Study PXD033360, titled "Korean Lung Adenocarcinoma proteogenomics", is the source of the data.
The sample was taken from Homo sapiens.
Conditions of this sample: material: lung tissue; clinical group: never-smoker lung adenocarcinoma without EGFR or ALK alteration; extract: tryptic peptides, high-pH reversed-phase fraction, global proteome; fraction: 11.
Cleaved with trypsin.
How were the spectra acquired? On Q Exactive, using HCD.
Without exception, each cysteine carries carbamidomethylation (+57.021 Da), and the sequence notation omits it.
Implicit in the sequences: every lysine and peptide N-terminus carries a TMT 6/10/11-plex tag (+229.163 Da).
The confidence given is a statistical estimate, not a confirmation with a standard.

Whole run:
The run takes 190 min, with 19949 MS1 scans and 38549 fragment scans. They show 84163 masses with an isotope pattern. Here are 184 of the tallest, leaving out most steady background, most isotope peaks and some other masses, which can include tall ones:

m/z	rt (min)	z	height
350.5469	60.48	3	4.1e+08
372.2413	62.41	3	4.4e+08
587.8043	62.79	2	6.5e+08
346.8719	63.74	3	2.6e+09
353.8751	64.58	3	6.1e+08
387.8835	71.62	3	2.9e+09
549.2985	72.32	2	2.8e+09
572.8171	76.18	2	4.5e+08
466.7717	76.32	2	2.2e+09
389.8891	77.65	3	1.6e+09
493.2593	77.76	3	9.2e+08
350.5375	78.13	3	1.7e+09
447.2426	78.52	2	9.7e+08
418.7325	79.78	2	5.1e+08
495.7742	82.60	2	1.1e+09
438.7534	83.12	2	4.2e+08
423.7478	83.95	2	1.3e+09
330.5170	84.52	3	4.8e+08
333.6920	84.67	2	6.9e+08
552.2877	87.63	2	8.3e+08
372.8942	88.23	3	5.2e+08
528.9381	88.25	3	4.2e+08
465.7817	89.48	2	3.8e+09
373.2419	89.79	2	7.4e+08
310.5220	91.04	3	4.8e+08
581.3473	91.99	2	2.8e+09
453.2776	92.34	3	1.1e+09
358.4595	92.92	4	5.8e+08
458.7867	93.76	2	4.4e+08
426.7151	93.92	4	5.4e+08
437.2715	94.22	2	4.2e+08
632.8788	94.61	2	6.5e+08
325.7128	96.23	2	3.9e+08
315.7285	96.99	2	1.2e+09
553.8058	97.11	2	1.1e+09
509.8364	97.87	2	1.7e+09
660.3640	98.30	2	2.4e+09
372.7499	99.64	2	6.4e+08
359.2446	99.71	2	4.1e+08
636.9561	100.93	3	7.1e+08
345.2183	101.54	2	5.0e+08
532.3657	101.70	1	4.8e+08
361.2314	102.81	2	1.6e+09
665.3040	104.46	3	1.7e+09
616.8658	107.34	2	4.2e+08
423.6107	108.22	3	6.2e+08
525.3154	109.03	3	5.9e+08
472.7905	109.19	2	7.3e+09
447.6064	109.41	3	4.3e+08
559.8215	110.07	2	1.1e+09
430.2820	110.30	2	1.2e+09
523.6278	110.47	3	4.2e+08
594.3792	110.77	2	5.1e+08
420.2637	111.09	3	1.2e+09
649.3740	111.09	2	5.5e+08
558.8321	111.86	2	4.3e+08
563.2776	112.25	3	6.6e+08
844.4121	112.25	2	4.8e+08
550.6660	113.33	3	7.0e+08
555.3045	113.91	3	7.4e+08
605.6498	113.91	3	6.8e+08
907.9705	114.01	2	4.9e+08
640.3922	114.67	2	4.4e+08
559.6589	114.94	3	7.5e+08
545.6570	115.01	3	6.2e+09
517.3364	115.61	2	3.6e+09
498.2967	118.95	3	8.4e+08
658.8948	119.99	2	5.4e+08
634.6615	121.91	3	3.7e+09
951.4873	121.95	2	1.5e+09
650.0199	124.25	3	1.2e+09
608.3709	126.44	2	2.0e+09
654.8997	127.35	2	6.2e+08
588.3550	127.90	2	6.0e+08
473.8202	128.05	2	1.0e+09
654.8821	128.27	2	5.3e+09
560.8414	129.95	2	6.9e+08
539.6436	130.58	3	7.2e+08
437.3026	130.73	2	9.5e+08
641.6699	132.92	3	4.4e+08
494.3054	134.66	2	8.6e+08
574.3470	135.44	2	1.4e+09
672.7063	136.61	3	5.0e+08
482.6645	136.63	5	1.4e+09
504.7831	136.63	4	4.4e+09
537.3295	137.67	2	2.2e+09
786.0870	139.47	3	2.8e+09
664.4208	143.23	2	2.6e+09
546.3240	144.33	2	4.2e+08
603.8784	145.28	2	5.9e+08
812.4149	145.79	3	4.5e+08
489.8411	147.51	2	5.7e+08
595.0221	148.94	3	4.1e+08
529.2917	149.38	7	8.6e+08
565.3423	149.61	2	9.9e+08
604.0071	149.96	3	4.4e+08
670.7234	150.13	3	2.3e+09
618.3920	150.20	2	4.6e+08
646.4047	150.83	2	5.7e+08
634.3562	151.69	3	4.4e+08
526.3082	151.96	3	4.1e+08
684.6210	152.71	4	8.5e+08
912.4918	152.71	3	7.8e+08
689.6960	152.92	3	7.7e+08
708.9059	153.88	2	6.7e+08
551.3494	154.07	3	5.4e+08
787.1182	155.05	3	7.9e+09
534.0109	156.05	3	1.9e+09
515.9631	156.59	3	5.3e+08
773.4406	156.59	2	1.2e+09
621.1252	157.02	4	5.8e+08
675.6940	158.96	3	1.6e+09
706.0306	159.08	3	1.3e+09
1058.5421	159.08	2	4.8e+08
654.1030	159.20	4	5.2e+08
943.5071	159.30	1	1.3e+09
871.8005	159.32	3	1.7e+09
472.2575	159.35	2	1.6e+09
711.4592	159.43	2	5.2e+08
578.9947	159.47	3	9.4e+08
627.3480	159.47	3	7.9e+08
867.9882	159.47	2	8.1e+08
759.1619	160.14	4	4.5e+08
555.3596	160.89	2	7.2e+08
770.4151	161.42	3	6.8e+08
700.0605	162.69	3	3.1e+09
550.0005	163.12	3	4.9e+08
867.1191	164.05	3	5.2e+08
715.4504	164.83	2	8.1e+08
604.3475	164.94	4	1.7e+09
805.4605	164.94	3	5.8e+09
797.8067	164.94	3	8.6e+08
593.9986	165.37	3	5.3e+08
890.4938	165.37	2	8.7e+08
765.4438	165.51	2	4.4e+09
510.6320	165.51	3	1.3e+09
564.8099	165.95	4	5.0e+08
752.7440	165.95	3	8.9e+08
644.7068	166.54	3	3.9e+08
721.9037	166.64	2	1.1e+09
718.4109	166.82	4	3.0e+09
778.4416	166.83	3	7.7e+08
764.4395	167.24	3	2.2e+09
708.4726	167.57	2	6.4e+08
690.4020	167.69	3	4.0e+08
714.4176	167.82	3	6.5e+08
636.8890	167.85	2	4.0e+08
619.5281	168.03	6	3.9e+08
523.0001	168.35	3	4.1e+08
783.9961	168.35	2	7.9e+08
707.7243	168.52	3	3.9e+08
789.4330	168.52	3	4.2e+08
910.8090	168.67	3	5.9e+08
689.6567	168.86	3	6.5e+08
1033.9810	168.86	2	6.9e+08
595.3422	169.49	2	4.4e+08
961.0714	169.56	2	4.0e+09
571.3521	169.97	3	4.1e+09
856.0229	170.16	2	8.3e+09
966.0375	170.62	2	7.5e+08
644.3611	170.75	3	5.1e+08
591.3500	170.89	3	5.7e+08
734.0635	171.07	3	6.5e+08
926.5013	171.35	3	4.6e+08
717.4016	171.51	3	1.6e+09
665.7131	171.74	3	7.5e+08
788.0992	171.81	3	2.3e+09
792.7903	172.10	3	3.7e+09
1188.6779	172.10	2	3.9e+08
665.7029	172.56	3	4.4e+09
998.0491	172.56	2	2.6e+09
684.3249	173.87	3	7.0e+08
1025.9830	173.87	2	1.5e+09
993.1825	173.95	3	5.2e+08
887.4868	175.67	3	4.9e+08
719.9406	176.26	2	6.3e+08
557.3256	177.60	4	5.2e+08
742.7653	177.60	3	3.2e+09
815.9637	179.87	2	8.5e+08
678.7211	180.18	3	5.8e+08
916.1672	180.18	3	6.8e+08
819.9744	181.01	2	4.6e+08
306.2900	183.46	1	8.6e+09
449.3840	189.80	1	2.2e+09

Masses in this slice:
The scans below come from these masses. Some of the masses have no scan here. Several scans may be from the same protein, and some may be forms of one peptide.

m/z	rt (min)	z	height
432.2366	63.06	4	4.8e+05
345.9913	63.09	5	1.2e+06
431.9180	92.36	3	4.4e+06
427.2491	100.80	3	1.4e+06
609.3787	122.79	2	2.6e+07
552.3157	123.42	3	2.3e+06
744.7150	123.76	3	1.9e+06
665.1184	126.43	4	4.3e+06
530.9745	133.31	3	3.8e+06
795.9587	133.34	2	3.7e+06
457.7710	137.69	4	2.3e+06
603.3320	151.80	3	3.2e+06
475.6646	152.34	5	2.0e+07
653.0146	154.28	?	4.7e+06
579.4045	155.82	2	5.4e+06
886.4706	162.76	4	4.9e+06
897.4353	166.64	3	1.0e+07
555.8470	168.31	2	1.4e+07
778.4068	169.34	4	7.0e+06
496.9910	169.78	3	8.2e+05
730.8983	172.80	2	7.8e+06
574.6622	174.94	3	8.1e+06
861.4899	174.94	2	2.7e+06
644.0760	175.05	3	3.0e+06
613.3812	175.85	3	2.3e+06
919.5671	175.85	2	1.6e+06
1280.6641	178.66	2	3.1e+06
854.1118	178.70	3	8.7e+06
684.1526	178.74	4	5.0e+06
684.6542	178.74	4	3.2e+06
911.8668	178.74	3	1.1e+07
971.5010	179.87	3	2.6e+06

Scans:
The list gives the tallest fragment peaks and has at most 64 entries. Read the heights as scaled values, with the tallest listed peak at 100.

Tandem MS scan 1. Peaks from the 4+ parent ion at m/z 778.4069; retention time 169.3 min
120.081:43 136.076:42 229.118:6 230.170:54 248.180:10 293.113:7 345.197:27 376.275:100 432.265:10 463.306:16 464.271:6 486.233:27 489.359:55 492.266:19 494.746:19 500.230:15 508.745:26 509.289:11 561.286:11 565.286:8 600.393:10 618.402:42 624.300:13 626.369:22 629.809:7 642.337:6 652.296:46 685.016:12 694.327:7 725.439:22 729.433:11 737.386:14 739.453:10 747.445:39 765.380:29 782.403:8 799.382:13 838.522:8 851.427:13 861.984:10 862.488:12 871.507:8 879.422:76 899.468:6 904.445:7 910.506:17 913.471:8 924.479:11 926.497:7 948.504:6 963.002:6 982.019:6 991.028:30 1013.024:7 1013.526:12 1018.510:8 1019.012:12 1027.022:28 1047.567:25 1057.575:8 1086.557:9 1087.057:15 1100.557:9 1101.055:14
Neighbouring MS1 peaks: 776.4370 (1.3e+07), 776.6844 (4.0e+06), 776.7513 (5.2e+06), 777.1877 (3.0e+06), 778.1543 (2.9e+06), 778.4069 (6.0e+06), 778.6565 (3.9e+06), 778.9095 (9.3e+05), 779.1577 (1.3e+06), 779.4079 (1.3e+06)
Peak labels: {"120.081": "immonium F", "136.076": "immonium Y", "229.118": "VE internal", "230.170": "whole tag", "293.113": "YE internal", "345.197": "b1", "376.275": "y1", "464.271": "a2", "486.233": "EEAR internal", "489.359": "y2", "492.266": "b2", "500.230": "b6-NH3++", "508.745": "b6++", "565.286": "b7++", "600.393": "y3-H2O", "618.402": "y3", "624.300": "a3", "629.809": "b8++", "652.296": "b3", "685.016": "b15+++", "694.327": "b9++", "729.433": "y4-H2O", "737.386": "a4", "747.445": "y4", "765.380": "b4", "799.382": "b11-NH3++", "851.427": "a5", "861.984": "y12++", "862.488": "y12++ 13C", "879.422": "b5", "904.445": "b13-NH3++", "910.506": "y5", "926.497": "y13++", "982.019": "y14-H2O++", "991.028": "y14++", "1018.510": "b15-NH3++", "1019.012": "b15-NH3++ 13C", "1027.022": "b15++", "1047.567": "y15++", "1057.575": "y6", "1100.557": "b16++", "1101.055": "b16++ 13C"}
Call: DFCLNHLEEARPLVEFYEEIK via the M+1 peak
Chance of being right: 99%
Source protein: Beta-adrenergic receptor kinase 1 (GRK2, P25098)

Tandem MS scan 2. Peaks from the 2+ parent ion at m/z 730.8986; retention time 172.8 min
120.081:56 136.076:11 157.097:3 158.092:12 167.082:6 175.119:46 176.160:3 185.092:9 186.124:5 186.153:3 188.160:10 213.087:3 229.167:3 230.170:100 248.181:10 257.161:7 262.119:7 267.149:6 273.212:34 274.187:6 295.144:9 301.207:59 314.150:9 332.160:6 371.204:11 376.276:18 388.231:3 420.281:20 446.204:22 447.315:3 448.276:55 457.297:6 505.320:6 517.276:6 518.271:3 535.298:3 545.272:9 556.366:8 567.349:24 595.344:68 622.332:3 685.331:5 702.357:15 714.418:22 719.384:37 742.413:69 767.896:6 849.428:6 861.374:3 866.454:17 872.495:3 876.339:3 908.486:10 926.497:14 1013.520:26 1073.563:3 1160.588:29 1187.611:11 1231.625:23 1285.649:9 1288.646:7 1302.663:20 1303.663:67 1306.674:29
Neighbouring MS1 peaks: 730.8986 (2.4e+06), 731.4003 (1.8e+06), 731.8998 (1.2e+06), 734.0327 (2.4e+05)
Peak labels: {"120.081": "immonium F", "157.097": "PS-CO internal", "158.092": "y1-NH3", "167.082": "PS-H2O internal", "175.119": "y1", "185.092": "PS internal", "230.170": "whole tag", "257.161": "y2-NH3", "262.119": "FN internal", "267.149": "FF-CO internal", "273.212": "a1", "274.187": "y2", "295.144": "FF internal", "301.207": "b1", "314.150": "FPS-H2O internal", "332.160": "FPS internal", "371.204": "y3-NH3", "388.231": "y3", "420.281": "a2", "446.204": "PSFN internal", "448.276": "b2", "518.271": "y4-NH3", "535.298": "y4", "545.272": "PSFNV internal", "567.349": "a3", "595.344": "b3", "622.332": "y5", "702.357": "y6-NH3", "714.418": "a4", "719.384": "y6", "742.413": "b4", "849.428": "y7-NH3", "866.454": "y7", "908.486": "b6-H2O", "926.497": "b6", "1013.520": "y8", "1073.563": "b7", "1160.588": "y9", "1187.611": "b8"}
Call: AFFFPSFNVR
Chance of being right: 99%
Source protein: GPI ethanolamine phosphate transferase 3, catalytic subunit (PIGO, Q8TEQ8)

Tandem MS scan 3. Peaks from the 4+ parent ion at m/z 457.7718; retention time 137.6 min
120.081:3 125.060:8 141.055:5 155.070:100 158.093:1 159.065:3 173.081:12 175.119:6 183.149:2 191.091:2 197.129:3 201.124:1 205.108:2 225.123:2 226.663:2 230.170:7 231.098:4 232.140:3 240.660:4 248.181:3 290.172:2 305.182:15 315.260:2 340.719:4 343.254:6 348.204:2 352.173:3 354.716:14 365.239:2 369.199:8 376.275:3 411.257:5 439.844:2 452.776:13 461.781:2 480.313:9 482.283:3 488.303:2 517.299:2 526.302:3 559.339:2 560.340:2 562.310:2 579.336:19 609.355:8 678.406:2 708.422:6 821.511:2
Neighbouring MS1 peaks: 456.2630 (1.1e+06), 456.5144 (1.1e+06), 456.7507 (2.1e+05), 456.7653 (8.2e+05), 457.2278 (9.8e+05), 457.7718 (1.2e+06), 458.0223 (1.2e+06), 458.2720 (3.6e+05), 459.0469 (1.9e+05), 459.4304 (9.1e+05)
Peak labels: {"158.093": "y1-NH3", "175.119": "y1", "197.129": "VP internal", "230.170": "whole tag", "231.098": "TE internal", "232.140": "y2", "240.660": "b2++", "290.172": "y5++", "305.182": "b3++", "315.260": "a1", "343.254": "b1", "348.204": "PIH internal", "352.173": "y3-NH3", "354.716": "b4++", "369.199": "y3", "411.257": "b5++", "452.776": "b6-H2O++", "461.781": "b6++", "480.313": "b2", "482.283": "y4", "517.299": "b7-H2O++", "526.302": "b7++", "562.310": "y5-NH3", "579.336": "y5", "609.355": "b3", "678.406": "y6", "708.422": "b4", "821.511": "b5"}
Call: LHEVLTEVVPIHGR
Chance of being right: 99%
Source protein: Terminal nucleotidyltransferase 5C (TENT5C, Q5VWP2)

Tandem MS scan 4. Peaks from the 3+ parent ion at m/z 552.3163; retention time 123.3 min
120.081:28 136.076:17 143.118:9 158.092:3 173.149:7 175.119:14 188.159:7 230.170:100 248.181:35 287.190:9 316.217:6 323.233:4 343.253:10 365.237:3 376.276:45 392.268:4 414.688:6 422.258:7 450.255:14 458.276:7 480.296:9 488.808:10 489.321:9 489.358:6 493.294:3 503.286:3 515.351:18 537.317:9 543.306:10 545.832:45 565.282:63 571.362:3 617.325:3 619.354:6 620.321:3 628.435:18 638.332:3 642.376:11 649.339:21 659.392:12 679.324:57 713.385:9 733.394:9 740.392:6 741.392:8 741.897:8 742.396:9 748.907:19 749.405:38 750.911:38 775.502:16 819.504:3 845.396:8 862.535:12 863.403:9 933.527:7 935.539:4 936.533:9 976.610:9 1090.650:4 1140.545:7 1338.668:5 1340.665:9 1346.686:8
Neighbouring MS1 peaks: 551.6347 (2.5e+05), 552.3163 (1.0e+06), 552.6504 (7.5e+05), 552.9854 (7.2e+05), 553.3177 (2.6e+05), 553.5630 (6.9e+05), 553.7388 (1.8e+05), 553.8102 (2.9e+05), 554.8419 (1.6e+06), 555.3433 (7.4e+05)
Peak labels: {"120.081": "immonium F", "136.076": "immonium Y", "230.170": "whole tag", "287.190": "b1", "323.233": "y3++", "376.276": "y1", "422.258": "a2", "450.255": "b2", "480.296": "y6-NH3++", "488.808": "y6++", "515.351": "y2-NH3", "537.317": "y7-NH3++", "545.832": "y7++", "565.282": "b3", "628.435": "y3-NH3", "679.324": "b4", "775.502": "y4-NH3", "845.396": "b6-H2O", "862.535": "y5-NH3", "863.403": "b6", "976.610": "y6", "1090.650": "y7"}
Call: GYDNPSFLRK
Chance of being right: 99%
Source protein: Palmitoyltransferase ZDHHC17 (ZDHHC17, Q8IUH5)

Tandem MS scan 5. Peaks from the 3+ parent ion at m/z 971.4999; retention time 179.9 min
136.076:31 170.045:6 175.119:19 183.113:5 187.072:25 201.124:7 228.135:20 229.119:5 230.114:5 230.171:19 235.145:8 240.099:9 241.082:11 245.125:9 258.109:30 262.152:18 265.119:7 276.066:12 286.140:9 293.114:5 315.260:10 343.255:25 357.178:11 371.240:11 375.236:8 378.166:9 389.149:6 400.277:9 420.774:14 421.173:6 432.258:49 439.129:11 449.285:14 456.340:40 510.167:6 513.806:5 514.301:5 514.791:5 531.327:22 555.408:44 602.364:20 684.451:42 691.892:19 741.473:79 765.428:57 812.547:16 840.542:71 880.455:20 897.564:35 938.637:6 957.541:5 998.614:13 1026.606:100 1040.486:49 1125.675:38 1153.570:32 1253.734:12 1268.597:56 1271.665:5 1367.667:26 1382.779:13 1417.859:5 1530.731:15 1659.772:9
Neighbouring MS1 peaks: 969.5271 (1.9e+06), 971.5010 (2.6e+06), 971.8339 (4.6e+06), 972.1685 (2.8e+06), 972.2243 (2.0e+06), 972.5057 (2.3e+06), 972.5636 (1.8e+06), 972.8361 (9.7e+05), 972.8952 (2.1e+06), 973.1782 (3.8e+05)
Peak labels: {"136.076": "immonium Y", "175.119": "y1", "183.113": "LS-H2O internal", "187.072": "EG internal", "201.124": "LS internal", "228.135": "VQ internal", "229.119": "VE internal", "230.114": "QE-CO internal", "230.171": "whole tag", "240.099": "QE-H2O internal", "245.125": "y2-NH3", "258.109": "QE internal", "262.152": "y2", "265.119": "EY-CO internal", "276.066": "CD internal", "286.140": "VEG internal", "293.114": "EY internal", "315.260": "a1", "343.255": "b1", "357.178": "EVQ internal", "375.236": "y3", "378.166": "YVD internal", "389.149": "DIC internal", "421.173": "QEY internal", "432.258": "y4", "439.129": "CDY internal", "456.340": "b2", "510.167": "CDYA internal", "514.301": "y5-NH3", "531.327": "y5", "555.408": "b3", "602.364": "y6", "684.451": "b4", "741.473": "b5", "765.428": "y7", "812.547": "a6", "840.542": "b6", "880.455": "y8", "897.564": "b7", "998.614": "a8", "1026.606": "b8", "1040.486": "y9", "1125.675": "b9", "1153.570": "y10", "1253.734": "b10", "1268.597": "y11", "1367.667": "y12", "1382.779": "b11", "1530.731": "y13", "1659.772": "y14"}
Call: ILVEGVGEVQEYVDICDYAVGLSR
Chance of being right: 99%
Source protein: Alpha-aminoadipic semialdehyde dehydrogenase (ALDH7A1, P49419)

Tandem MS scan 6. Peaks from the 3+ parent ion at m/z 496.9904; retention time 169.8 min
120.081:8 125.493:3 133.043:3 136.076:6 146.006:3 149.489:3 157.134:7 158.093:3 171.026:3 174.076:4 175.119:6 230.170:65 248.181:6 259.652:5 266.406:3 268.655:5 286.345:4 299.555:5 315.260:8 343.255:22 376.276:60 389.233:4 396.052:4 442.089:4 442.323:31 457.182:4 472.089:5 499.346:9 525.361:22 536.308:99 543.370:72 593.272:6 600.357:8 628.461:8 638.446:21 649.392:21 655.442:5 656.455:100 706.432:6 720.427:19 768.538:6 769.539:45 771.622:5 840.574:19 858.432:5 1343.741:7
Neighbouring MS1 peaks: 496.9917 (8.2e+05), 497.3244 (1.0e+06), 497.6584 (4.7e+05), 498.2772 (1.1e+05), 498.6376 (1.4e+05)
Peak labels: {"133.043": "immonium C(cam)", "230.170": "whole tag", "268.655": "y2++", "315.260": "a1", "343.255": "b1", "376.276": "y1", "442.323": "b2", "525.361": "b3-H2O", "536.308": "y2", "543.370": "b3", "628.461": "a4", "638.446": "b4-H2O", "649.392": "y3", "656.455": "b4", "720.427": "y4", "769.539": "b5", "840.574": "b6"}
Call: LVTLLALCK
Chance of being right: 99%
Source protein: Multimerin-2 (MMRN2, Q9H8L6)

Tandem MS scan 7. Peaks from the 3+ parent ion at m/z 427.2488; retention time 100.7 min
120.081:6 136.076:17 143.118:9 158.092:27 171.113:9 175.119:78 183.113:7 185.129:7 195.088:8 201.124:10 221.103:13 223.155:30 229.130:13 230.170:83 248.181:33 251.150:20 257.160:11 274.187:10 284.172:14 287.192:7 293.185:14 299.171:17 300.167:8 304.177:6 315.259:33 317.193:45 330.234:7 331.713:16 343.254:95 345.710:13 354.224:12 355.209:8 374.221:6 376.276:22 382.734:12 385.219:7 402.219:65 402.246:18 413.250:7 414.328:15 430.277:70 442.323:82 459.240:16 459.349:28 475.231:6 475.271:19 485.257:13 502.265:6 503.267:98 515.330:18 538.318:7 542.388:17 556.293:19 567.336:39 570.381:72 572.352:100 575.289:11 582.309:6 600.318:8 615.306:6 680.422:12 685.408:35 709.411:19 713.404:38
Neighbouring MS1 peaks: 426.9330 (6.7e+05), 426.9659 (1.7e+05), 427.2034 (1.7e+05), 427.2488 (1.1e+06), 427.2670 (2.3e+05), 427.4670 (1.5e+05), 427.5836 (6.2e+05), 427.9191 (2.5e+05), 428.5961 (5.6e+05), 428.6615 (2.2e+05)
Peak labels: {"158.092": "y1-NH3", "175.119": "y1", "229.130": "y2-NH3", "230.170": "whole tag", "284.172": "y5++", "287.192": "b1", "300.167": "y3-NH3", "317.193": "y3", "374.221": "a2", "402.219": "b2", "413.250": "y4-NH3", "430.277": "y4", "475.271": "a3", "485.257": "b3-H2O", "503.267": "b3", "567.336": "y5", "582.309": "b4-H2O", "600.318": "b4", "680.422": "y6", "685.408": "a5", "713.404": "b5"}
Call: GDTPLHIAAR
Chance of being right: 99%
Source protein: Histone-lysine N-methyltransferase EHMT2 (EHMT2, Q96KQ7) (or a close relative)
Another precursor seems to contribute: LVQHGLQVR [z=3] - y2 274.187, y3 402.246, b2 442.323, y4 515.330, b3 570.381, y5 572.352, y6 709.411

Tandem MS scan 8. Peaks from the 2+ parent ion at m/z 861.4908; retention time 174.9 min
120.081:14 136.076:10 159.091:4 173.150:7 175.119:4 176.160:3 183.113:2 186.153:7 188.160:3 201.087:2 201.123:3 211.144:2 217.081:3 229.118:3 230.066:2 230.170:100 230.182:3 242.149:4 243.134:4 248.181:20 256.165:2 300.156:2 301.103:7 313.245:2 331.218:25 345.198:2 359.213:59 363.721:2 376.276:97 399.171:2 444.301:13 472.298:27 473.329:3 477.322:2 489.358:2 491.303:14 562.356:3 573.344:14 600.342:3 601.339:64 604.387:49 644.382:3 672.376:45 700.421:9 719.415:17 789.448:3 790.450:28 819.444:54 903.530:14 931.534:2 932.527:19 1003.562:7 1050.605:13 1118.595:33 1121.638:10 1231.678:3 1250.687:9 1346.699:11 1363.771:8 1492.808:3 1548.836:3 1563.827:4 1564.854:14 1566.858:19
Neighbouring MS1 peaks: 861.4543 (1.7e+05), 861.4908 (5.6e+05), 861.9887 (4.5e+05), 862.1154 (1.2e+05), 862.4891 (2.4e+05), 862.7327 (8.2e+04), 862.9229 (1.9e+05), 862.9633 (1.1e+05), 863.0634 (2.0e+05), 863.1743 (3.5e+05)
Peak labels: {"120.081": "immonium F", "201.087": "EA internal", "201.123": "DL-CO internal", "229.118": "DL internal", "230.170": "whole tag", "243.134": "LE internal", "300.156": "IAD internal", "331.218": "a1", "359.213": "b1", "376.276": "y1", "444.301": "a2", "472.298": "b2", "491.303": "y2", "573.344": "a3", "601.339": "b3", "604.387": "y3", "644.382": "a4", "672.376": "b4", "719.415": "y4", "790.450": "y5", "819.444": "b5", "903.530": "y6", "932.527": "b6", "1003.562": "b7", "1050.605": "y7", "1118.595": "b8", "1121.638": "y8", "1231.678": "b9", "1250.687": "y9", "1346.699": "b10", "1363.771": "y10"}
Call: ELEAFIADLDK
Chance of being right: 99%
Source protein: Regulator of cell cycle RGCC (RGCC, Q9H4X1)

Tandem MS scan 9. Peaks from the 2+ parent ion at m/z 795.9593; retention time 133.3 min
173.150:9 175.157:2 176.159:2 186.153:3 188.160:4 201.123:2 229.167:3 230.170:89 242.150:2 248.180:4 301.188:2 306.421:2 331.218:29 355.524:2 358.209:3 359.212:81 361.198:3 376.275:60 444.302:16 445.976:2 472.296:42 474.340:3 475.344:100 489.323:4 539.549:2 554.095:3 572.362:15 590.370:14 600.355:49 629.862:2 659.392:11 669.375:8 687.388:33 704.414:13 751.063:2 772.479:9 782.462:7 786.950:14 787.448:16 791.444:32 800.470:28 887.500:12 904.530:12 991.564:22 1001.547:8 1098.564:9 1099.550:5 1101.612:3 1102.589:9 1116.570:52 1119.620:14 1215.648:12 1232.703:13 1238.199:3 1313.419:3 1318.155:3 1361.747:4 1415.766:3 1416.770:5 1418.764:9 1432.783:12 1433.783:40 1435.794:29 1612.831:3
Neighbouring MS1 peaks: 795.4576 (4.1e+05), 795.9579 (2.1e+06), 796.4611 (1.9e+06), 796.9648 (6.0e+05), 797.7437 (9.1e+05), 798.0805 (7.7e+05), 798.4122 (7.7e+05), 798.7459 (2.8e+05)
Peak labels: {"201.123": "SL internal", "230.170": "whole tag", "242.150": "LQ internal", "331.218": "a1", "359.212": "b1", "376.275": "y1", "444.302": "a2", "472.296": "b2", "475.344": "y2", "572.362": "a3", "590.370": "y3", "600.355": "b3", "659.392": "a4", "669.375": "b4-H2O", "687.388": "b4", "704.414": "y4", "772.479": "a5", "782.462": "b5-H2O", "786.950": "prec-H2O++", "787.448": "prec-NH3++", "791.444": "y5", "800.470": "b5", "887.500": "b6", "904.530": "y6", "991.564": "y7", "1001.547": "b7", "1098.564": "b8-H2O", "1099.550": "b8-NH3", "1101.612": "y8-H2O", "1102.589": "y8-NH3", "1116.570": "b8", "1119.620": "y8", "1215.648": "b9", "1232.703": "y9"}
Call: ELQSLSNDVK
Chance of being right: 99%
Source protein: Multimerin-2 (MMRN2, Q9H8L6)

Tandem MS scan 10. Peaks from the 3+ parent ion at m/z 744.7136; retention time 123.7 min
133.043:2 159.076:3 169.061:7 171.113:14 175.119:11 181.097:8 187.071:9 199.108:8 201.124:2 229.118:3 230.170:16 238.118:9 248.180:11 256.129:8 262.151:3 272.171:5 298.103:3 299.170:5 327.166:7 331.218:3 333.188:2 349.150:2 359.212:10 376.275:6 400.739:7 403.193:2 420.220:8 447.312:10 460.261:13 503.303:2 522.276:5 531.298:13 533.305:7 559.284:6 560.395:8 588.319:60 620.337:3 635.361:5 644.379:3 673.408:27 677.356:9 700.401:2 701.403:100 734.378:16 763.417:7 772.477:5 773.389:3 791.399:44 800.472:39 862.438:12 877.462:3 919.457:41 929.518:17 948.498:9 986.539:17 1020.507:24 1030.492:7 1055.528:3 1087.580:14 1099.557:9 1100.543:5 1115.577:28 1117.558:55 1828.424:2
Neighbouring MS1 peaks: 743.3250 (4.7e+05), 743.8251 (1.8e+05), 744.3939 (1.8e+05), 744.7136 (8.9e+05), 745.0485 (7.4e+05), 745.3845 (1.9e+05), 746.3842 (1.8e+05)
Peak labels: {"159.076": "TG internal", "169.061": "EG-H2O internal", "171.113": "GL internal", "175.119": "y1", "181.097": "PT-H2O internal", "187.071": "EG internal", "199.108": "PT internal", "201.124": "SL internal", "229.118": "VE internal", "230.170": "whole tag", "238.118": "PTG-H2O internal", "256.129": "PTG internal", "262.151": "y2", "327.166": "PTGA internal", "331.218": "a1", "333.188": "y3", "359.212": "b1", "403.193": "y4-NH3", "420.220": "y4", "460.261": "b2", "503.303": "a3", "531.298": "b3", "533.305": "y5", "559.284": "y13++", "588.319": "b4", "620.337": "y6", "673.408": "a5", "677.356": "y7", "701.403": "b5", "734.378": "y8", "772.477": "a6", "773.389": "y9-H2O", "791.399": "y9", "800.472": "b6", "862.438": "y10", "919.457": "y11", "929.518": "b7", "986.539": "b8", "1020.507": "y12", "1087.580": "a9", "1099.557": "y13-H2O", "1100.543": "y13-NH3", "1115.577": "b9", "1117.558": "y13"}
Call: ETAGLVEGEPTGAGGGSLSASR
Chance of being right: 99%
Source protein: PDZ domain-containing protein GIPC2 (GIPC2, Q8TF65)

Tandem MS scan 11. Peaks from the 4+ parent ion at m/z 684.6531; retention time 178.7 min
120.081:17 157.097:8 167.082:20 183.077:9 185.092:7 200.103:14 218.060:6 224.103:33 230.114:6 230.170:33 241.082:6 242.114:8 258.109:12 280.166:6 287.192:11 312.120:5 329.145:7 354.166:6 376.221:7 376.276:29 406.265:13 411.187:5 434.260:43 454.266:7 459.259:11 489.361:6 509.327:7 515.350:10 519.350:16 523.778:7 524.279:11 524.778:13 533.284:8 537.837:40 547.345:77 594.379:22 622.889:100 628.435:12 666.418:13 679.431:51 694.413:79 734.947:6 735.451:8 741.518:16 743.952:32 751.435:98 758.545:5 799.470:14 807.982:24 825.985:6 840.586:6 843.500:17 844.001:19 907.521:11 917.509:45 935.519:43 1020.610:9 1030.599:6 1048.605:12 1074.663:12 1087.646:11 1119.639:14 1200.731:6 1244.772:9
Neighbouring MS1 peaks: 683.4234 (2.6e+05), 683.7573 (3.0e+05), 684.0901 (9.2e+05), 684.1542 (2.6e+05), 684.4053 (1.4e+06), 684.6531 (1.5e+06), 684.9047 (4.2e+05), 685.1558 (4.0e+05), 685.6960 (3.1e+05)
Peak labels: {"120.081": "immonium F", "157.097": "PS-CO internal", "167.082": "PS-H2O internal", "185.092": "PS internal", "200.103": "AQ internal", "218.060": "GC internal", "224.103": "GPS-H2O internal", "230.114": "QE-CO internal", "230.170": "whole tag", "242.114": "GPS internal", "258.109": "QE internal", "287.192": "b1", "329.145": "AQE internal", "376.276": "y1", "406.265": "a2", "434.260": "b2", "509.327": "y6++", "515.350": "y2-NH3", "519.350": "a3", "537.837": "y7++", "547.345": "b3", "594.379": "y8++", "622.889": "y9++", "628.435": "y3-NH3", "666.418": "a4", "679.431": "y10++", "694.413": "b4", "734.947": "y11-H2O++", "735.451": "y11-H2O++ 13C", "741.518": "y4-NH3", "743.952": "y11++", "751.435": "b5", "758.545": "y4", "799.470": "y12-NH3++", "807.982": "y12++", "840.586": "y5-NH3", "843.500": "y13++", "844.001": "y13++ 13C", "907.521": "a7", "917.509": "b7-H2O", "935.519": "b7", "1020.610": "a8", "1030.599": "b8-H2O", "1048.605": "b8", "1074.663": "y7", "1119.639": "b9", "1244.772": "y9"}
Call: GFLFGPSLAQELGLGCVLIRK via the M+2 peak
Chance of being right: 99%
Source protein: Adenine phosphoribosyltransferase (APRT, P07741)

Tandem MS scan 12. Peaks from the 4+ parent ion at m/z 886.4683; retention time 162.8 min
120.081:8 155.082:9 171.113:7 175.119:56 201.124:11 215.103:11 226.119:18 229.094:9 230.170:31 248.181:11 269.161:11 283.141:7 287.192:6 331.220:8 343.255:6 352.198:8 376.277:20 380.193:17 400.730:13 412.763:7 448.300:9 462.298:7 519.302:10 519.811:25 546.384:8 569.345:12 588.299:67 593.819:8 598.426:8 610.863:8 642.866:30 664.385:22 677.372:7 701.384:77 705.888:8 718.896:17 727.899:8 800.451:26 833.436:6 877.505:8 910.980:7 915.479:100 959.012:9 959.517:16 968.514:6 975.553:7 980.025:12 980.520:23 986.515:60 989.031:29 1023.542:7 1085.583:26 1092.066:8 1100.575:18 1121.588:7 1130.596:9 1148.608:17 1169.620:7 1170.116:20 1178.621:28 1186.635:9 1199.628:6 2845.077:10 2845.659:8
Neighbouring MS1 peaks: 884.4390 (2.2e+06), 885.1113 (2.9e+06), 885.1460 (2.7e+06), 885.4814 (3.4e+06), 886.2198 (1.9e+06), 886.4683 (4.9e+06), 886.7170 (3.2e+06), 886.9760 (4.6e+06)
Peak labels: {"155.082": "PG internal", "171.113": "AV internal", "175.119": "y1", "201.124": "VT internal", "215.103": "VD internal", "226.119": "PQ internal", "230.170": "whole tag", "283.141": "GPQ internal", "287.192": "b1", "331.220": "y2", "380.193": "PGPQ internal", "519.302": "y9++", "588.299": "b3", "701.384": "b4", "800.451": "b5", "833.436": "y14++", "915.479": "b6", "968.514": "b7-H2O", "980.025": "y17-H2O++", "980.520": "y17-NH3++", "986.515": "b7", "989.031": "y17++", "1085.583": "b8", "1121.588": "y20-NH3++", "1169.620": "y21-H2O++", "1170.116": "y21-NH3++", "1178.621": "y21++", "1186.635": "b9"}
Call: GWDLVDAVTPGPQPTLEQLEEGGPRPLERR via the M+1 peak
Chance of being right: 85%
Source protein: Inverted formin-2 (INF2, Q27J81)

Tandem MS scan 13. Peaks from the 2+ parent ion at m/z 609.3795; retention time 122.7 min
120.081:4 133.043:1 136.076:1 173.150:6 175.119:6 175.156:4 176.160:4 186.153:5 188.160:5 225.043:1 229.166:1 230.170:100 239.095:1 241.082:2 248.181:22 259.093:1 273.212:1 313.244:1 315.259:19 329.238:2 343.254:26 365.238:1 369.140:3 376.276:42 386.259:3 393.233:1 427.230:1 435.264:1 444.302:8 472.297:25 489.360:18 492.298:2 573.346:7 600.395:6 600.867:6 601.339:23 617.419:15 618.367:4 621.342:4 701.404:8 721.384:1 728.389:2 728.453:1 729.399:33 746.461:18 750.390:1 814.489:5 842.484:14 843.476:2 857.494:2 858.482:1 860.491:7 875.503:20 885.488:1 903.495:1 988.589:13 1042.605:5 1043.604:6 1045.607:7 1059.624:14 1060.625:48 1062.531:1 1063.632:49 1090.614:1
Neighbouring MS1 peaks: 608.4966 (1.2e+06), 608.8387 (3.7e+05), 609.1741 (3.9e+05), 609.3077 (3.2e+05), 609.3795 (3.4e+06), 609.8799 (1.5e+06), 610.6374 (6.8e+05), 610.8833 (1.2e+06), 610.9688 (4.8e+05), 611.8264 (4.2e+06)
Peak labels: {"230.170": "whole tag", "241.082": "EE-H2O internal", "259.093": "EE internal", "315.259": "a1", "343.254": "b1", "376.276": "y1", "444.302": "a2", "472.297": "b2", "489.360": "y2", "573.346": "a3", "600.395": "y4-NH3", "600.867": "prec-NH3++", "601.339": "b3", "617.419": "y4", "701.404": "a5", "728.453": "y5-H2O", "729.399": "b5", "746.461": "y5", "814.489": "a6", "842.484": "b6", "857.494": "y6-H2O", "858.482": "y6-NH3", "875.503": "y6"}
Call: LEEAGIK
Chance of being right: 95%
Source protein: Terminal nucleotidyltransferase 5C (TENT5C, Q5VWP2)

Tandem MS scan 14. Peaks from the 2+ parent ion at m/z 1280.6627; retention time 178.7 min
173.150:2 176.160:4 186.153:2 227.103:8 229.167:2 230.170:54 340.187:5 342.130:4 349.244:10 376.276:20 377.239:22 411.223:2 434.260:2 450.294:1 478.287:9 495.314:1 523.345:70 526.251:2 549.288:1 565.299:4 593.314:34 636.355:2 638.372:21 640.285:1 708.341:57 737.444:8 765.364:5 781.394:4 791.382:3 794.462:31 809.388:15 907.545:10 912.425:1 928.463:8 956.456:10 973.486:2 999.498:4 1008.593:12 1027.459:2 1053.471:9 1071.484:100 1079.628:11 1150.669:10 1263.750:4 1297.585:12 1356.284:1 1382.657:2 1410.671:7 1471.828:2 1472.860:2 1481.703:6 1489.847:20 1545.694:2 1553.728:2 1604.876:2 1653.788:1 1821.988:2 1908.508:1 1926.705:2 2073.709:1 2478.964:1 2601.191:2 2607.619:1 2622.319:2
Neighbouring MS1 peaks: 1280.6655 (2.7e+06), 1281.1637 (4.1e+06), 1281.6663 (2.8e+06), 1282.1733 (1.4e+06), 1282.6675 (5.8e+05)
Peak labels: {"227.103": "PE internal", "230.170": "whole tag", "340.187": "PEL internal", "342.130": "DPE internal", "349.244": "a1", "376.276": "y1", "377.239": "b1", "411.223": "PELA internal", "450.294": "a2", "478.287": "b2", "523.345": "y2", "593.314": "b3", "638.372": "y3", "708.341": "b4", "737.444": "y4", "781.394": "a5", "791.382": "b5-H2O", "794.462": "y5", "809.388": "b5", "907.545": "y6", "928.463": "a6", "956.456": "b6", "1008.593": "y7", "1053.471": "b7-H2O", "1071.484": "b7", "1079.628": "y8", "1150.669": "y9", "1263.750": "y10", "1297.585": "b9", "1410.671": "b10", "1471.828": "y12-H2O", "1481.703": "b11", "1489.847": "y12", "1604.876": "y13", "1653.788": "b13"}
Call: FTDDTFDPELAATIGVDFK
Chance of being right: 99%
Source protein: Ras-related protein Rab-18 (RAB18, Q9NP72)

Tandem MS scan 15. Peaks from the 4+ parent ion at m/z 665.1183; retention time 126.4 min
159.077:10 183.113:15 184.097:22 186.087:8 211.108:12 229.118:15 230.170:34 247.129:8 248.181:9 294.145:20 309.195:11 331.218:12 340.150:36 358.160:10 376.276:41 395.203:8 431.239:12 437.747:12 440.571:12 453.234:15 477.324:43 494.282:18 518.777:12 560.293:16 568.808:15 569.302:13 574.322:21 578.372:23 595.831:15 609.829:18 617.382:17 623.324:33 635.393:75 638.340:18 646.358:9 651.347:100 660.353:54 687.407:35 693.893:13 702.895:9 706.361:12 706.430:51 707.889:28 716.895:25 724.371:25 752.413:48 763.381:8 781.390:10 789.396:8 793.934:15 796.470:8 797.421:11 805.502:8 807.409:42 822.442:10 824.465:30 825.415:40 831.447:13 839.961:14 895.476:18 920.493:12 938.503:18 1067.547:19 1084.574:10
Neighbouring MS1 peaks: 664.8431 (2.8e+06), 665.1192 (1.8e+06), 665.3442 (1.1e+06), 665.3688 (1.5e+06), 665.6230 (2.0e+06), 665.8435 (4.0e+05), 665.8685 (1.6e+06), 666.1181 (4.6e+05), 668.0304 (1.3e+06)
Peak labels: no ion series assigned
Call: no confident match

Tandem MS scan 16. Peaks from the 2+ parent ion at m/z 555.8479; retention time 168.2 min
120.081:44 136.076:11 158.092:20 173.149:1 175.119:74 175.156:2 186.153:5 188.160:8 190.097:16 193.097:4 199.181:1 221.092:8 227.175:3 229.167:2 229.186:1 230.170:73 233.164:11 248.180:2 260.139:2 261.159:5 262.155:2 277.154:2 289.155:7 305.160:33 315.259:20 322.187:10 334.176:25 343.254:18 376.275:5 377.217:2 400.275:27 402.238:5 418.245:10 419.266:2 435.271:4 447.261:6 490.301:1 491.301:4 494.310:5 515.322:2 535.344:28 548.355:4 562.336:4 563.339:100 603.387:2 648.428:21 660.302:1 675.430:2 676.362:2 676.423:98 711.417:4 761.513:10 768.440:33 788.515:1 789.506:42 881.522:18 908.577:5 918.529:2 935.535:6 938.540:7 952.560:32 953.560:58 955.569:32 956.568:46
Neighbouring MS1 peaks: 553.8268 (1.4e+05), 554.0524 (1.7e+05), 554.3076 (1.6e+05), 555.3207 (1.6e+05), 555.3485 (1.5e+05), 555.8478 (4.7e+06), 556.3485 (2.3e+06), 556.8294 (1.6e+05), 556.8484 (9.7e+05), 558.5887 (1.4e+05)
Peak labels: {"120.081": "immonium F", "136.076": "immonium Y", "158.092": "y1-NH3", "175.119": "y1", "193.097": "GY-CO internal", "199.181": "LL-CO internal", "221.092": "GY internal", "227.175": "LL internal", "230.170": "whole tag", "233.164": "LF-CO internal", "261.159": "LF internal", "277.154": "YL internal", "305.160": "y2-NH3", "315.259": "a1", "322.187": "y2", "334.176": "GYL internal", "343.254": "b1", "400.275": "b2", "418.245": "y3-NH3", "435.271": "y3", "447.261": "GYLL internal", "535.344": "a3", "548.355": "y4", "563.339": "b3", "648.428": "a4", "676.423": "b4", "711.417": "y5", "761.513": "a5", "768.440": "y6", "789.506": "b5"}
Call: LGYLLFR
Chance of being right: 99%
Source protein: Beta-adrenergic receptor kinase 1 (GRK2, P25098)

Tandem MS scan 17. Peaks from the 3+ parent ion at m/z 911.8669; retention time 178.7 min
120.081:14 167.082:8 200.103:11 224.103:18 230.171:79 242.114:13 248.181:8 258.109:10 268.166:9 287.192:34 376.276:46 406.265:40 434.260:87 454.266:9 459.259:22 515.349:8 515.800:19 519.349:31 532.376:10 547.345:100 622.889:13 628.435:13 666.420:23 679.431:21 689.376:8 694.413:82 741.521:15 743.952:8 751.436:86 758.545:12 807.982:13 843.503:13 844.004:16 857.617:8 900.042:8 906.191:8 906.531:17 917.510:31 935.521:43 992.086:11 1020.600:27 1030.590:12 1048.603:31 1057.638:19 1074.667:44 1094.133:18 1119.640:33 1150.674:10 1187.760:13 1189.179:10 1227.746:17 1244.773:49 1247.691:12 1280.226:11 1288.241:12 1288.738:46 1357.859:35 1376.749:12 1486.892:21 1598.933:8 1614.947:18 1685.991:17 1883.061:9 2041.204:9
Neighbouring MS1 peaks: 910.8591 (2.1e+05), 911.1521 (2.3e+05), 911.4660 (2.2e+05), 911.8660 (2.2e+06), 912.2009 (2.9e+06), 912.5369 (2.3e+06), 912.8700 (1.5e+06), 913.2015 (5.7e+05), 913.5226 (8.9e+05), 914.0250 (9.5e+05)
Peak labels: {"120.081": "immonium F", "200.103": "AQ internal", "224.103": "GPS-H2O internal", "230.171": "whole tag", "242.114": "GPS internal", "258.109": "QE internal", "287.192": "b1", "376.276": "y1", "406.265": "a2", "434.260": "b2", "515.349": "y2-NH3", "519.349": "a3", "532.376": "y2", "547.345": "b3", "622.889": "y9++", "628.435": "y3-NH3", "666.420": "a4", "679.431": "y10++", "694.413": "b4", "741.521": "y4-NH3", "743.952": "y11++", "751.436": "b5", "758.545": "y4", "807.982": "y12++", "843.503": "y13++", "844.004": "y13++ 13C", "857.617": "y5", "900.042": "y14++", "906.191": "prec-NH3+++", "906.531": "prec-NH3+++ 13C", "917.510": "b7-H2O", "935.521": "b7", "992.086": "y16++", "1020.600": "y17++", "1030.590": "b8-H2O", "1048.603": "b8", "1057.638": "y7-NH3", "1074.667": "y7", "1094.133": "y18++", "1119.640": "b9", "1150.674": "y19++", "1187.760": "y8", "1227.746": "y9-NH3", "1244.773": "y9", "1247.691": "b10", "1357.859": "y10", "1376.749": "b11", "1486.892": "y11", "1614.947": "y12", "1685.991": "y13"}
Call: GFLFGPSLAQELGLGCVLIRK
Chance of being right: 99%
Source protein: Adenine phosphoribosyltransferase (APRT, P07741)

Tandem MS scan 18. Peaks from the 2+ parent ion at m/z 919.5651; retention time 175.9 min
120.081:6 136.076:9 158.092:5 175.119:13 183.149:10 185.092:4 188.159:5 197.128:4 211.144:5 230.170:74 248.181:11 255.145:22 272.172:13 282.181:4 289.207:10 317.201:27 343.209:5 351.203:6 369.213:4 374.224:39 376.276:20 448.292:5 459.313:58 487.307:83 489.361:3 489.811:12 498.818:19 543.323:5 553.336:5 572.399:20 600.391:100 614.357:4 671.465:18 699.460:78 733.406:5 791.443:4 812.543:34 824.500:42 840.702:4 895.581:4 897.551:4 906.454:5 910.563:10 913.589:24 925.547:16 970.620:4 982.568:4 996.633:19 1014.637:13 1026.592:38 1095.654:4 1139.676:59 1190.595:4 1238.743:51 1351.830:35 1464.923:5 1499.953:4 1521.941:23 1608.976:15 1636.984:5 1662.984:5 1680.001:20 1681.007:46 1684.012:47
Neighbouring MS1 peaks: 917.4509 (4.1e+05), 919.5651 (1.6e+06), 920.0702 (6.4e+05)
Peak labels: {"158.092": "y1-NH3", "175.119": "y1", "183.149": "PL-CO internal", "211.144": "PL internal", "230.170": "whole tag", "255.145": "y2-NH3", "272.172": "y2", "282.181": "PLA internal", "289.207": "a1", "317.201": "b1", "343.209": "y3", "369.213": "PLAS internal", "374.224": "b2", "459.313": "a3", "487.307": "b3", "543.323": "y5", "553.336": "PLASLA internal", "572.399": "a4", "600.391": "b4", "614.357": "y6", "671.465": "a5", "699.460": "b5", "812.543": "b6", "824.500": "y8", "895.581": "b7-H2O", "910.563": "prec-H2O++", "913.589": "b7", "925.547": "y9", "996.633": "b8-H2O", "1014.637": "b8", "1026.592": "y10", "1139.676": "y11", "1238.743": "y12", "1351.830": "y13", "1464.923": "y14", "1521.941": "y15"}
Call: SGLLVLTTPLASLAPR
Chance of being right: 99%
Source protein: Bifunctional coenzyme A synthase (COASY, Q13057)

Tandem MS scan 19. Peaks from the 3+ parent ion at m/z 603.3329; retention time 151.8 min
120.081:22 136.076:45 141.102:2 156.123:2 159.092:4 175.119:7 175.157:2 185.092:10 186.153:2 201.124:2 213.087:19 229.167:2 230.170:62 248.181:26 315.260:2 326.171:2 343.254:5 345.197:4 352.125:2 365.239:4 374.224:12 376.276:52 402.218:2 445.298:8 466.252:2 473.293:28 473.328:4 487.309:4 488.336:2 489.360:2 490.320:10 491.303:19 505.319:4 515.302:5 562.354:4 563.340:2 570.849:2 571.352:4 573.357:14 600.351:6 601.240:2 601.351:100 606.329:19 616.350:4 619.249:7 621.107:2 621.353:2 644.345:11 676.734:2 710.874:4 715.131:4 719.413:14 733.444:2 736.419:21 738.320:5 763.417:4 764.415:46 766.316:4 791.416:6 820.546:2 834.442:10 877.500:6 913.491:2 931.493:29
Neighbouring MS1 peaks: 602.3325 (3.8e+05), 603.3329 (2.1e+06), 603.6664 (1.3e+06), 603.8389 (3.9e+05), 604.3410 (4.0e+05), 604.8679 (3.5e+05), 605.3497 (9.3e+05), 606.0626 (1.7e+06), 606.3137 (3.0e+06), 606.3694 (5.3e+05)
Peak labels: {"136.076": "immonium Y", "185.092": "PD-CO internal", "213.087": "PD internal", "230.170": "whole tag", "326.171": "LPD internal", "374.224": "b2", "376.276": "y1", "445.298": "a3", "466.252": "y6++", "473.293": "b3", "491.303": "y2", "573.357": "a4", "601.351": "b4", "606.329": "y3", "719.413": "y4", "736.419": "a5", "764.415": "b5", "834.442": "y5", "877.500": "b6", "913.491": "y6-H2O", "931.493": "y6"}
Call: GSVQYLPDLDDK
Chance of being right: 99%
Source protein: Fetuin-B (FETUB, Q9UGM5)

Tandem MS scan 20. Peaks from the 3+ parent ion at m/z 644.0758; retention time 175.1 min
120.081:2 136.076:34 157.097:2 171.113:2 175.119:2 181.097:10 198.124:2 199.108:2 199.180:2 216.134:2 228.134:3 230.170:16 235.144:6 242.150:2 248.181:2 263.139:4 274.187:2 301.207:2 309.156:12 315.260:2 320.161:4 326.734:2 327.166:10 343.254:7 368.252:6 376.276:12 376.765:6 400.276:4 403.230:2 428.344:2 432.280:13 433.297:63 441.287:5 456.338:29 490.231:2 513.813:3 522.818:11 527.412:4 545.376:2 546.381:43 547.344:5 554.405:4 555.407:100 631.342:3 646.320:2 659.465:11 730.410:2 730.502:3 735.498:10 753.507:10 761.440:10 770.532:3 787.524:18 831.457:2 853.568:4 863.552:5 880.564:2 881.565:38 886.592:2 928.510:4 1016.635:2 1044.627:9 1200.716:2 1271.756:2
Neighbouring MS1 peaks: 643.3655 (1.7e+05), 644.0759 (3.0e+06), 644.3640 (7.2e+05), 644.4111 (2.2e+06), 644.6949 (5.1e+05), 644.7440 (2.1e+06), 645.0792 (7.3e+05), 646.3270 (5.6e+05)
Peak labels: {"136.076": "immonium Y", "157.097": "VG internal", "171.113": "IG internal", "181.097": "PT-H2O internal", "199.108": "PT internal", "228.134": "VGA internal", "230.170": "whole tag", "235.144": "YV-CO internal", "242.150": "GAI internal", "263.139": "YV internal", "309.156": "PTQ-H2O internal", "315.260": "a1", "320.161": "YVG internal", "327.166": "PTQ internal", "343.254": "b1", "376.276": "y1", "428.344": "a2", "433.297": "y2", "456.338": "b2", "490.231": "PTQY internal", "527.412": "a3", "546.381": "y3", "555.407": "b3", "646.320": "PTQYVG internal", "659.465": "y4", "730.502": "y5", "735.498": "b5-H2O", "753.507": "b5", "787.524": "y6", "853.568": "a6", "863.552": "b6-H2O", "881.565": "b6", "886.592": "y7", "1016.635": "a7", "1044.627": "b7", "1200.716": "b9", "1271.756": "b10"}
Call: LLVPTQYVGAIIGK
Chance of being right: 99%
Source protein: Insulin-like growth factor 2 mRNA-binding protein 1 (IGF2BP1, Q9NZI8)

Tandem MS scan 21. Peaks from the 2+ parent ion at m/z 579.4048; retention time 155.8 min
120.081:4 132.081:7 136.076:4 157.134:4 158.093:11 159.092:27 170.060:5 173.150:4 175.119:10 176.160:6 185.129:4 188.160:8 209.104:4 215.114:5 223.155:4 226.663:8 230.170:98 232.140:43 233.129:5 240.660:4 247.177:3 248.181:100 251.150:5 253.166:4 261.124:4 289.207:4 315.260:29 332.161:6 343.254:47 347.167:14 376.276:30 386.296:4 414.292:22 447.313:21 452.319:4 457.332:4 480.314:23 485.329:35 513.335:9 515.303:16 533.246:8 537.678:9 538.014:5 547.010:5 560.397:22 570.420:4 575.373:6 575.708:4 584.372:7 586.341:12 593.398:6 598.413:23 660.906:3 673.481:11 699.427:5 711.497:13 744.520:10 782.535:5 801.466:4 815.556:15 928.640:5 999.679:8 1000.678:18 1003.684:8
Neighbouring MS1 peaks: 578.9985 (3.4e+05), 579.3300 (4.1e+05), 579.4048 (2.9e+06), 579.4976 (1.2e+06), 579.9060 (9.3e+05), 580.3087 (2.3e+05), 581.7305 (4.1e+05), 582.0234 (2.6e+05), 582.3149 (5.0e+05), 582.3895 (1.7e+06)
Peak labels: {"230.170": "whole tag", "315.260": "a1", "343.254": "b1", "376.276": "y1", "386.296": "a2", "414.292": "b2", "447.313": "y2", "457.332": "a3", "485.329": "b3", "560.397": "y3", "570.420": "a4", "598.413": "b4", "673.481": "y4", "711.497": "b5", "744.520": "y5", "782.535": "b6", "815.556": "y6"}
Call: LAAILAK
Chance of being right: 99%
Source protein: E3 ubiquitin-protein ligase RNF123 (RNF123, Q5XPI4)

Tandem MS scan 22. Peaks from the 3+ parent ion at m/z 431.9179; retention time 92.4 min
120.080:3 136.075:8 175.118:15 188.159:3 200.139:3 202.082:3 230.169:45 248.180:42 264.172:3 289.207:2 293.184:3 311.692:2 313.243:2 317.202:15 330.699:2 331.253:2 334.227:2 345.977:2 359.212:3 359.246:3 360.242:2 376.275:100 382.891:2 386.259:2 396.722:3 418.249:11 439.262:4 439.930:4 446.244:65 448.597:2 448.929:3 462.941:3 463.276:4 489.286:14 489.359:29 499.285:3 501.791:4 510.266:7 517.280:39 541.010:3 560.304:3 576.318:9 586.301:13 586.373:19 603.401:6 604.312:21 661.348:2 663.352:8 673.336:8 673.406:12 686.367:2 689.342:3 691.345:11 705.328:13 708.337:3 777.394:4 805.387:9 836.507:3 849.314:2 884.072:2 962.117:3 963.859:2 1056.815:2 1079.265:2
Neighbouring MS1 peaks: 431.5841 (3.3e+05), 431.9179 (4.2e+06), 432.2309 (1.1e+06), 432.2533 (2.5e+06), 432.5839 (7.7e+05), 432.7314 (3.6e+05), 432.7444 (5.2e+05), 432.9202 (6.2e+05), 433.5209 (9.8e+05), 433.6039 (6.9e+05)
Peak labels: {"202.082": "SN internal", "230.169": "whole tag", "289.207": "a1", "317.202": "b1", "359.246": "y1-NH3", "376.275": "y1", "418.249": "a2", "446.244": "b2", "489.359": "y2", "517.280": "b3", "576.318": "a4", "586.301": "b4-H2O", "586.373": "y3-NH3", "603.401": "y3", "604.312": "b4", "663.352": "a5", "673.336": "b5-H2O", "673.406": "y4-NH3", "691.345": "b5", "777.394": "a6", "805.387": "b6"}
Call: SEASSNLK
Chance of being right: 99%
Source protein: Inverted formin-2 (INF2, Q27J81)

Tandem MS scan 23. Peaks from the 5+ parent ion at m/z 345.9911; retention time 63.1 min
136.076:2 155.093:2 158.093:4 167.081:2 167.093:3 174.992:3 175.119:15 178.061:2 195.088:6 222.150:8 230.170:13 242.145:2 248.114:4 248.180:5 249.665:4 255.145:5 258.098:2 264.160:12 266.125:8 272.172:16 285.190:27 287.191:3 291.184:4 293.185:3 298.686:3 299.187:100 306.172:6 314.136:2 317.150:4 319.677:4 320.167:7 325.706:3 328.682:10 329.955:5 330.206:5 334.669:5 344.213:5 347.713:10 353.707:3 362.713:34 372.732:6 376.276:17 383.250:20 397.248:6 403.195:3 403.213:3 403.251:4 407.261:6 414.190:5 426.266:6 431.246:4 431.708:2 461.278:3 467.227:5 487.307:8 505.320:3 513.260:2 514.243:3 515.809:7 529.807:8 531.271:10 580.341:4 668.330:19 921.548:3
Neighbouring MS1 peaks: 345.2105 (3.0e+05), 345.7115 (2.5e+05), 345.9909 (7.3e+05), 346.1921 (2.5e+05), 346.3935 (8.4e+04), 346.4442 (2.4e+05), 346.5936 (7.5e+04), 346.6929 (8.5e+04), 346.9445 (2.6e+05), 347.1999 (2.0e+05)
Peak labels: {"158.093": "y1-NH3", "167.093": "GH-CO internal", "175.119": "y1", "195.088": "GH internal", "222.150": "b2++", "230.170": "whole tag", "255.145": "y2-NH3", "266.125": "HQ internal", "272.172": "y2", "287.191": "b1", "299.187": "b4++", "334.669": "y5++", "347.713": "b5++", "397.248": "b6++", "403.195": "y6++", "403.213": "y3", "426.266": "b2-NH3", "431.708": "y7++", "461.278": "b8++", "467.227": "y8++", "513.260": "y4-H2O", "514.243": "y4-NH3", "529.807": "b9++", "531.271": "y4", "580.341": "b4-NH3", "668.330": "y5", "921.548": "b8"}
Call: GRPGPVAGHHQMPR
Chance of being right: 99%
Source protein: Protein transport protein Sec31A (SEC31A, O94979)

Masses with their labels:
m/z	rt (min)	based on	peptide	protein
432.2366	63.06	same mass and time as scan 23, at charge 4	GRPGPVAGHHQMPR	SEC31A
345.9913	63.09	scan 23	GRPGPVAGHHQMPR	SEC31A
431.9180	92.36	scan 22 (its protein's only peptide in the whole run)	SEASSNLK	INF2 (rests on one peptide)
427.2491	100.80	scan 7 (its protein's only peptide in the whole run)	GDTPLHIAAR	EHMT2 (or a close relative) (rests on one peptide)
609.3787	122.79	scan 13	LEEAGIK	TENT5C
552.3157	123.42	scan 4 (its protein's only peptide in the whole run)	GYDNPSFLRK	ZDHHC17 (rests on one peptide)
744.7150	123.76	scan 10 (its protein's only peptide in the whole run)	ETAGLVEGEPTGAGGGSLSASR	GIPC2 (rests on one peptide)
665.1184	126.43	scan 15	unknown	-
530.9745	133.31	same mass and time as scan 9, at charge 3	ELQSLSNDVK	MMRN2
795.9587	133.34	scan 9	ELQSLSNDVK	MMRN2
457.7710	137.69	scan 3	LHEVLTEVVPIHGR	TENT5C
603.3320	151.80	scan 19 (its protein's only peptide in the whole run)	GSVQYLPDLDDK	FETUB (rests on one peptide)
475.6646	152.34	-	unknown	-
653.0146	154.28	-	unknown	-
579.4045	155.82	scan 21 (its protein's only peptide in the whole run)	LAAILAK	RNF123 (rests on one peptide)
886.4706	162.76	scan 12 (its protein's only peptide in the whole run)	GWDLVDAVTPGPQPTLEQLEEGGPRPLERR via the M+1 peak	INF2 (rests on one peptide)
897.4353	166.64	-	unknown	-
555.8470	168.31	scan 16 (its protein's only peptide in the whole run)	LGYLLFR	GRK2 (rests on one peptide)
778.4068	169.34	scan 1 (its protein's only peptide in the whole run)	DFCLNHLEEARPLVEFYEEIK via the M+1 peak	GRK2 (rests on one peptide)
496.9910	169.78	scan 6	LVTLLALCK	MMRN2
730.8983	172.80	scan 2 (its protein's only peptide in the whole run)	AFFFPSFNVR	PIGO (rests on one peptide)
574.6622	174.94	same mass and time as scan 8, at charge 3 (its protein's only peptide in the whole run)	ELEAFIADLDK	RGCC (rests on one peptide)
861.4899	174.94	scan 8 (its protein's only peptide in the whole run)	ELEAFIADLDK	RGCC (rests on one peptide)
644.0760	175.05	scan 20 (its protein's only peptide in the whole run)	LLVPTQYVGAIIGK	IGF2BP1 (rests on one peptide)
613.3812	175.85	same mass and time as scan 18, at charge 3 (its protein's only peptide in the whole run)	SGLLVLTTPLASLAPR	COASY (rests on one peptide)
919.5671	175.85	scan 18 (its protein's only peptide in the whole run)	SGLLVLTTPLASLAPR	COASY (rests on one peptide)
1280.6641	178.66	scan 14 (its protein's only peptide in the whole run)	FTDDTFDPELAATIGVDFK	RAB18 (rests on one peptide)
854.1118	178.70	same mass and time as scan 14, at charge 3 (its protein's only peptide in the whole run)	FTDDTFDPELAATIGVDFK	RAB18 (rests on one peptide)
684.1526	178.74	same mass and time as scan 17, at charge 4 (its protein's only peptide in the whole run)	GFLFGPSLAQELGLGCVLIRK	APRT (rests on one peptide)
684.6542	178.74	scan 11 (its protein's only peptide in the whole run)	GFLFGPSLAQELGLGCVLIRK via the M+2 peak	APRT (rests on one peptide)
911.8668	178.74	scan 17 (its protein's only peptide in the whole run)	GFLFGPSLAQELGLGCVLIRK	APRT (rests on one peptide)
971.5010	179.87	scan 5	ILVEGVGEVQEYVDICDYAVGLSR	ALDH7A1

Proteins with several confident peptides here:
- Scans 1 and 16: 2 peptides of Beta-adrenergic receptor kinase 1 (GRK2, P25098). These scans cover residues 63-90 of its 689 residues.
- Scans 3 and 13: 2 peptides of Terminal nucleotidyltransferase 5C (TENT5C, Q5VWP2). These scans cover residues 25-38 and 59-65 of its 391 residues.
- Scans 6 and 9: 2 peptides of Multimerin-2 (MMRN2, Q9H8L6). These scans cover residues 65-73 and 700-709 of its 949 residues.
- Scans 12 and 22: 2 peptides of Inverted formin-2 (INF2, Q27J81). These scans cover residues 838-845 and 1046-1075 of its 1249 residues.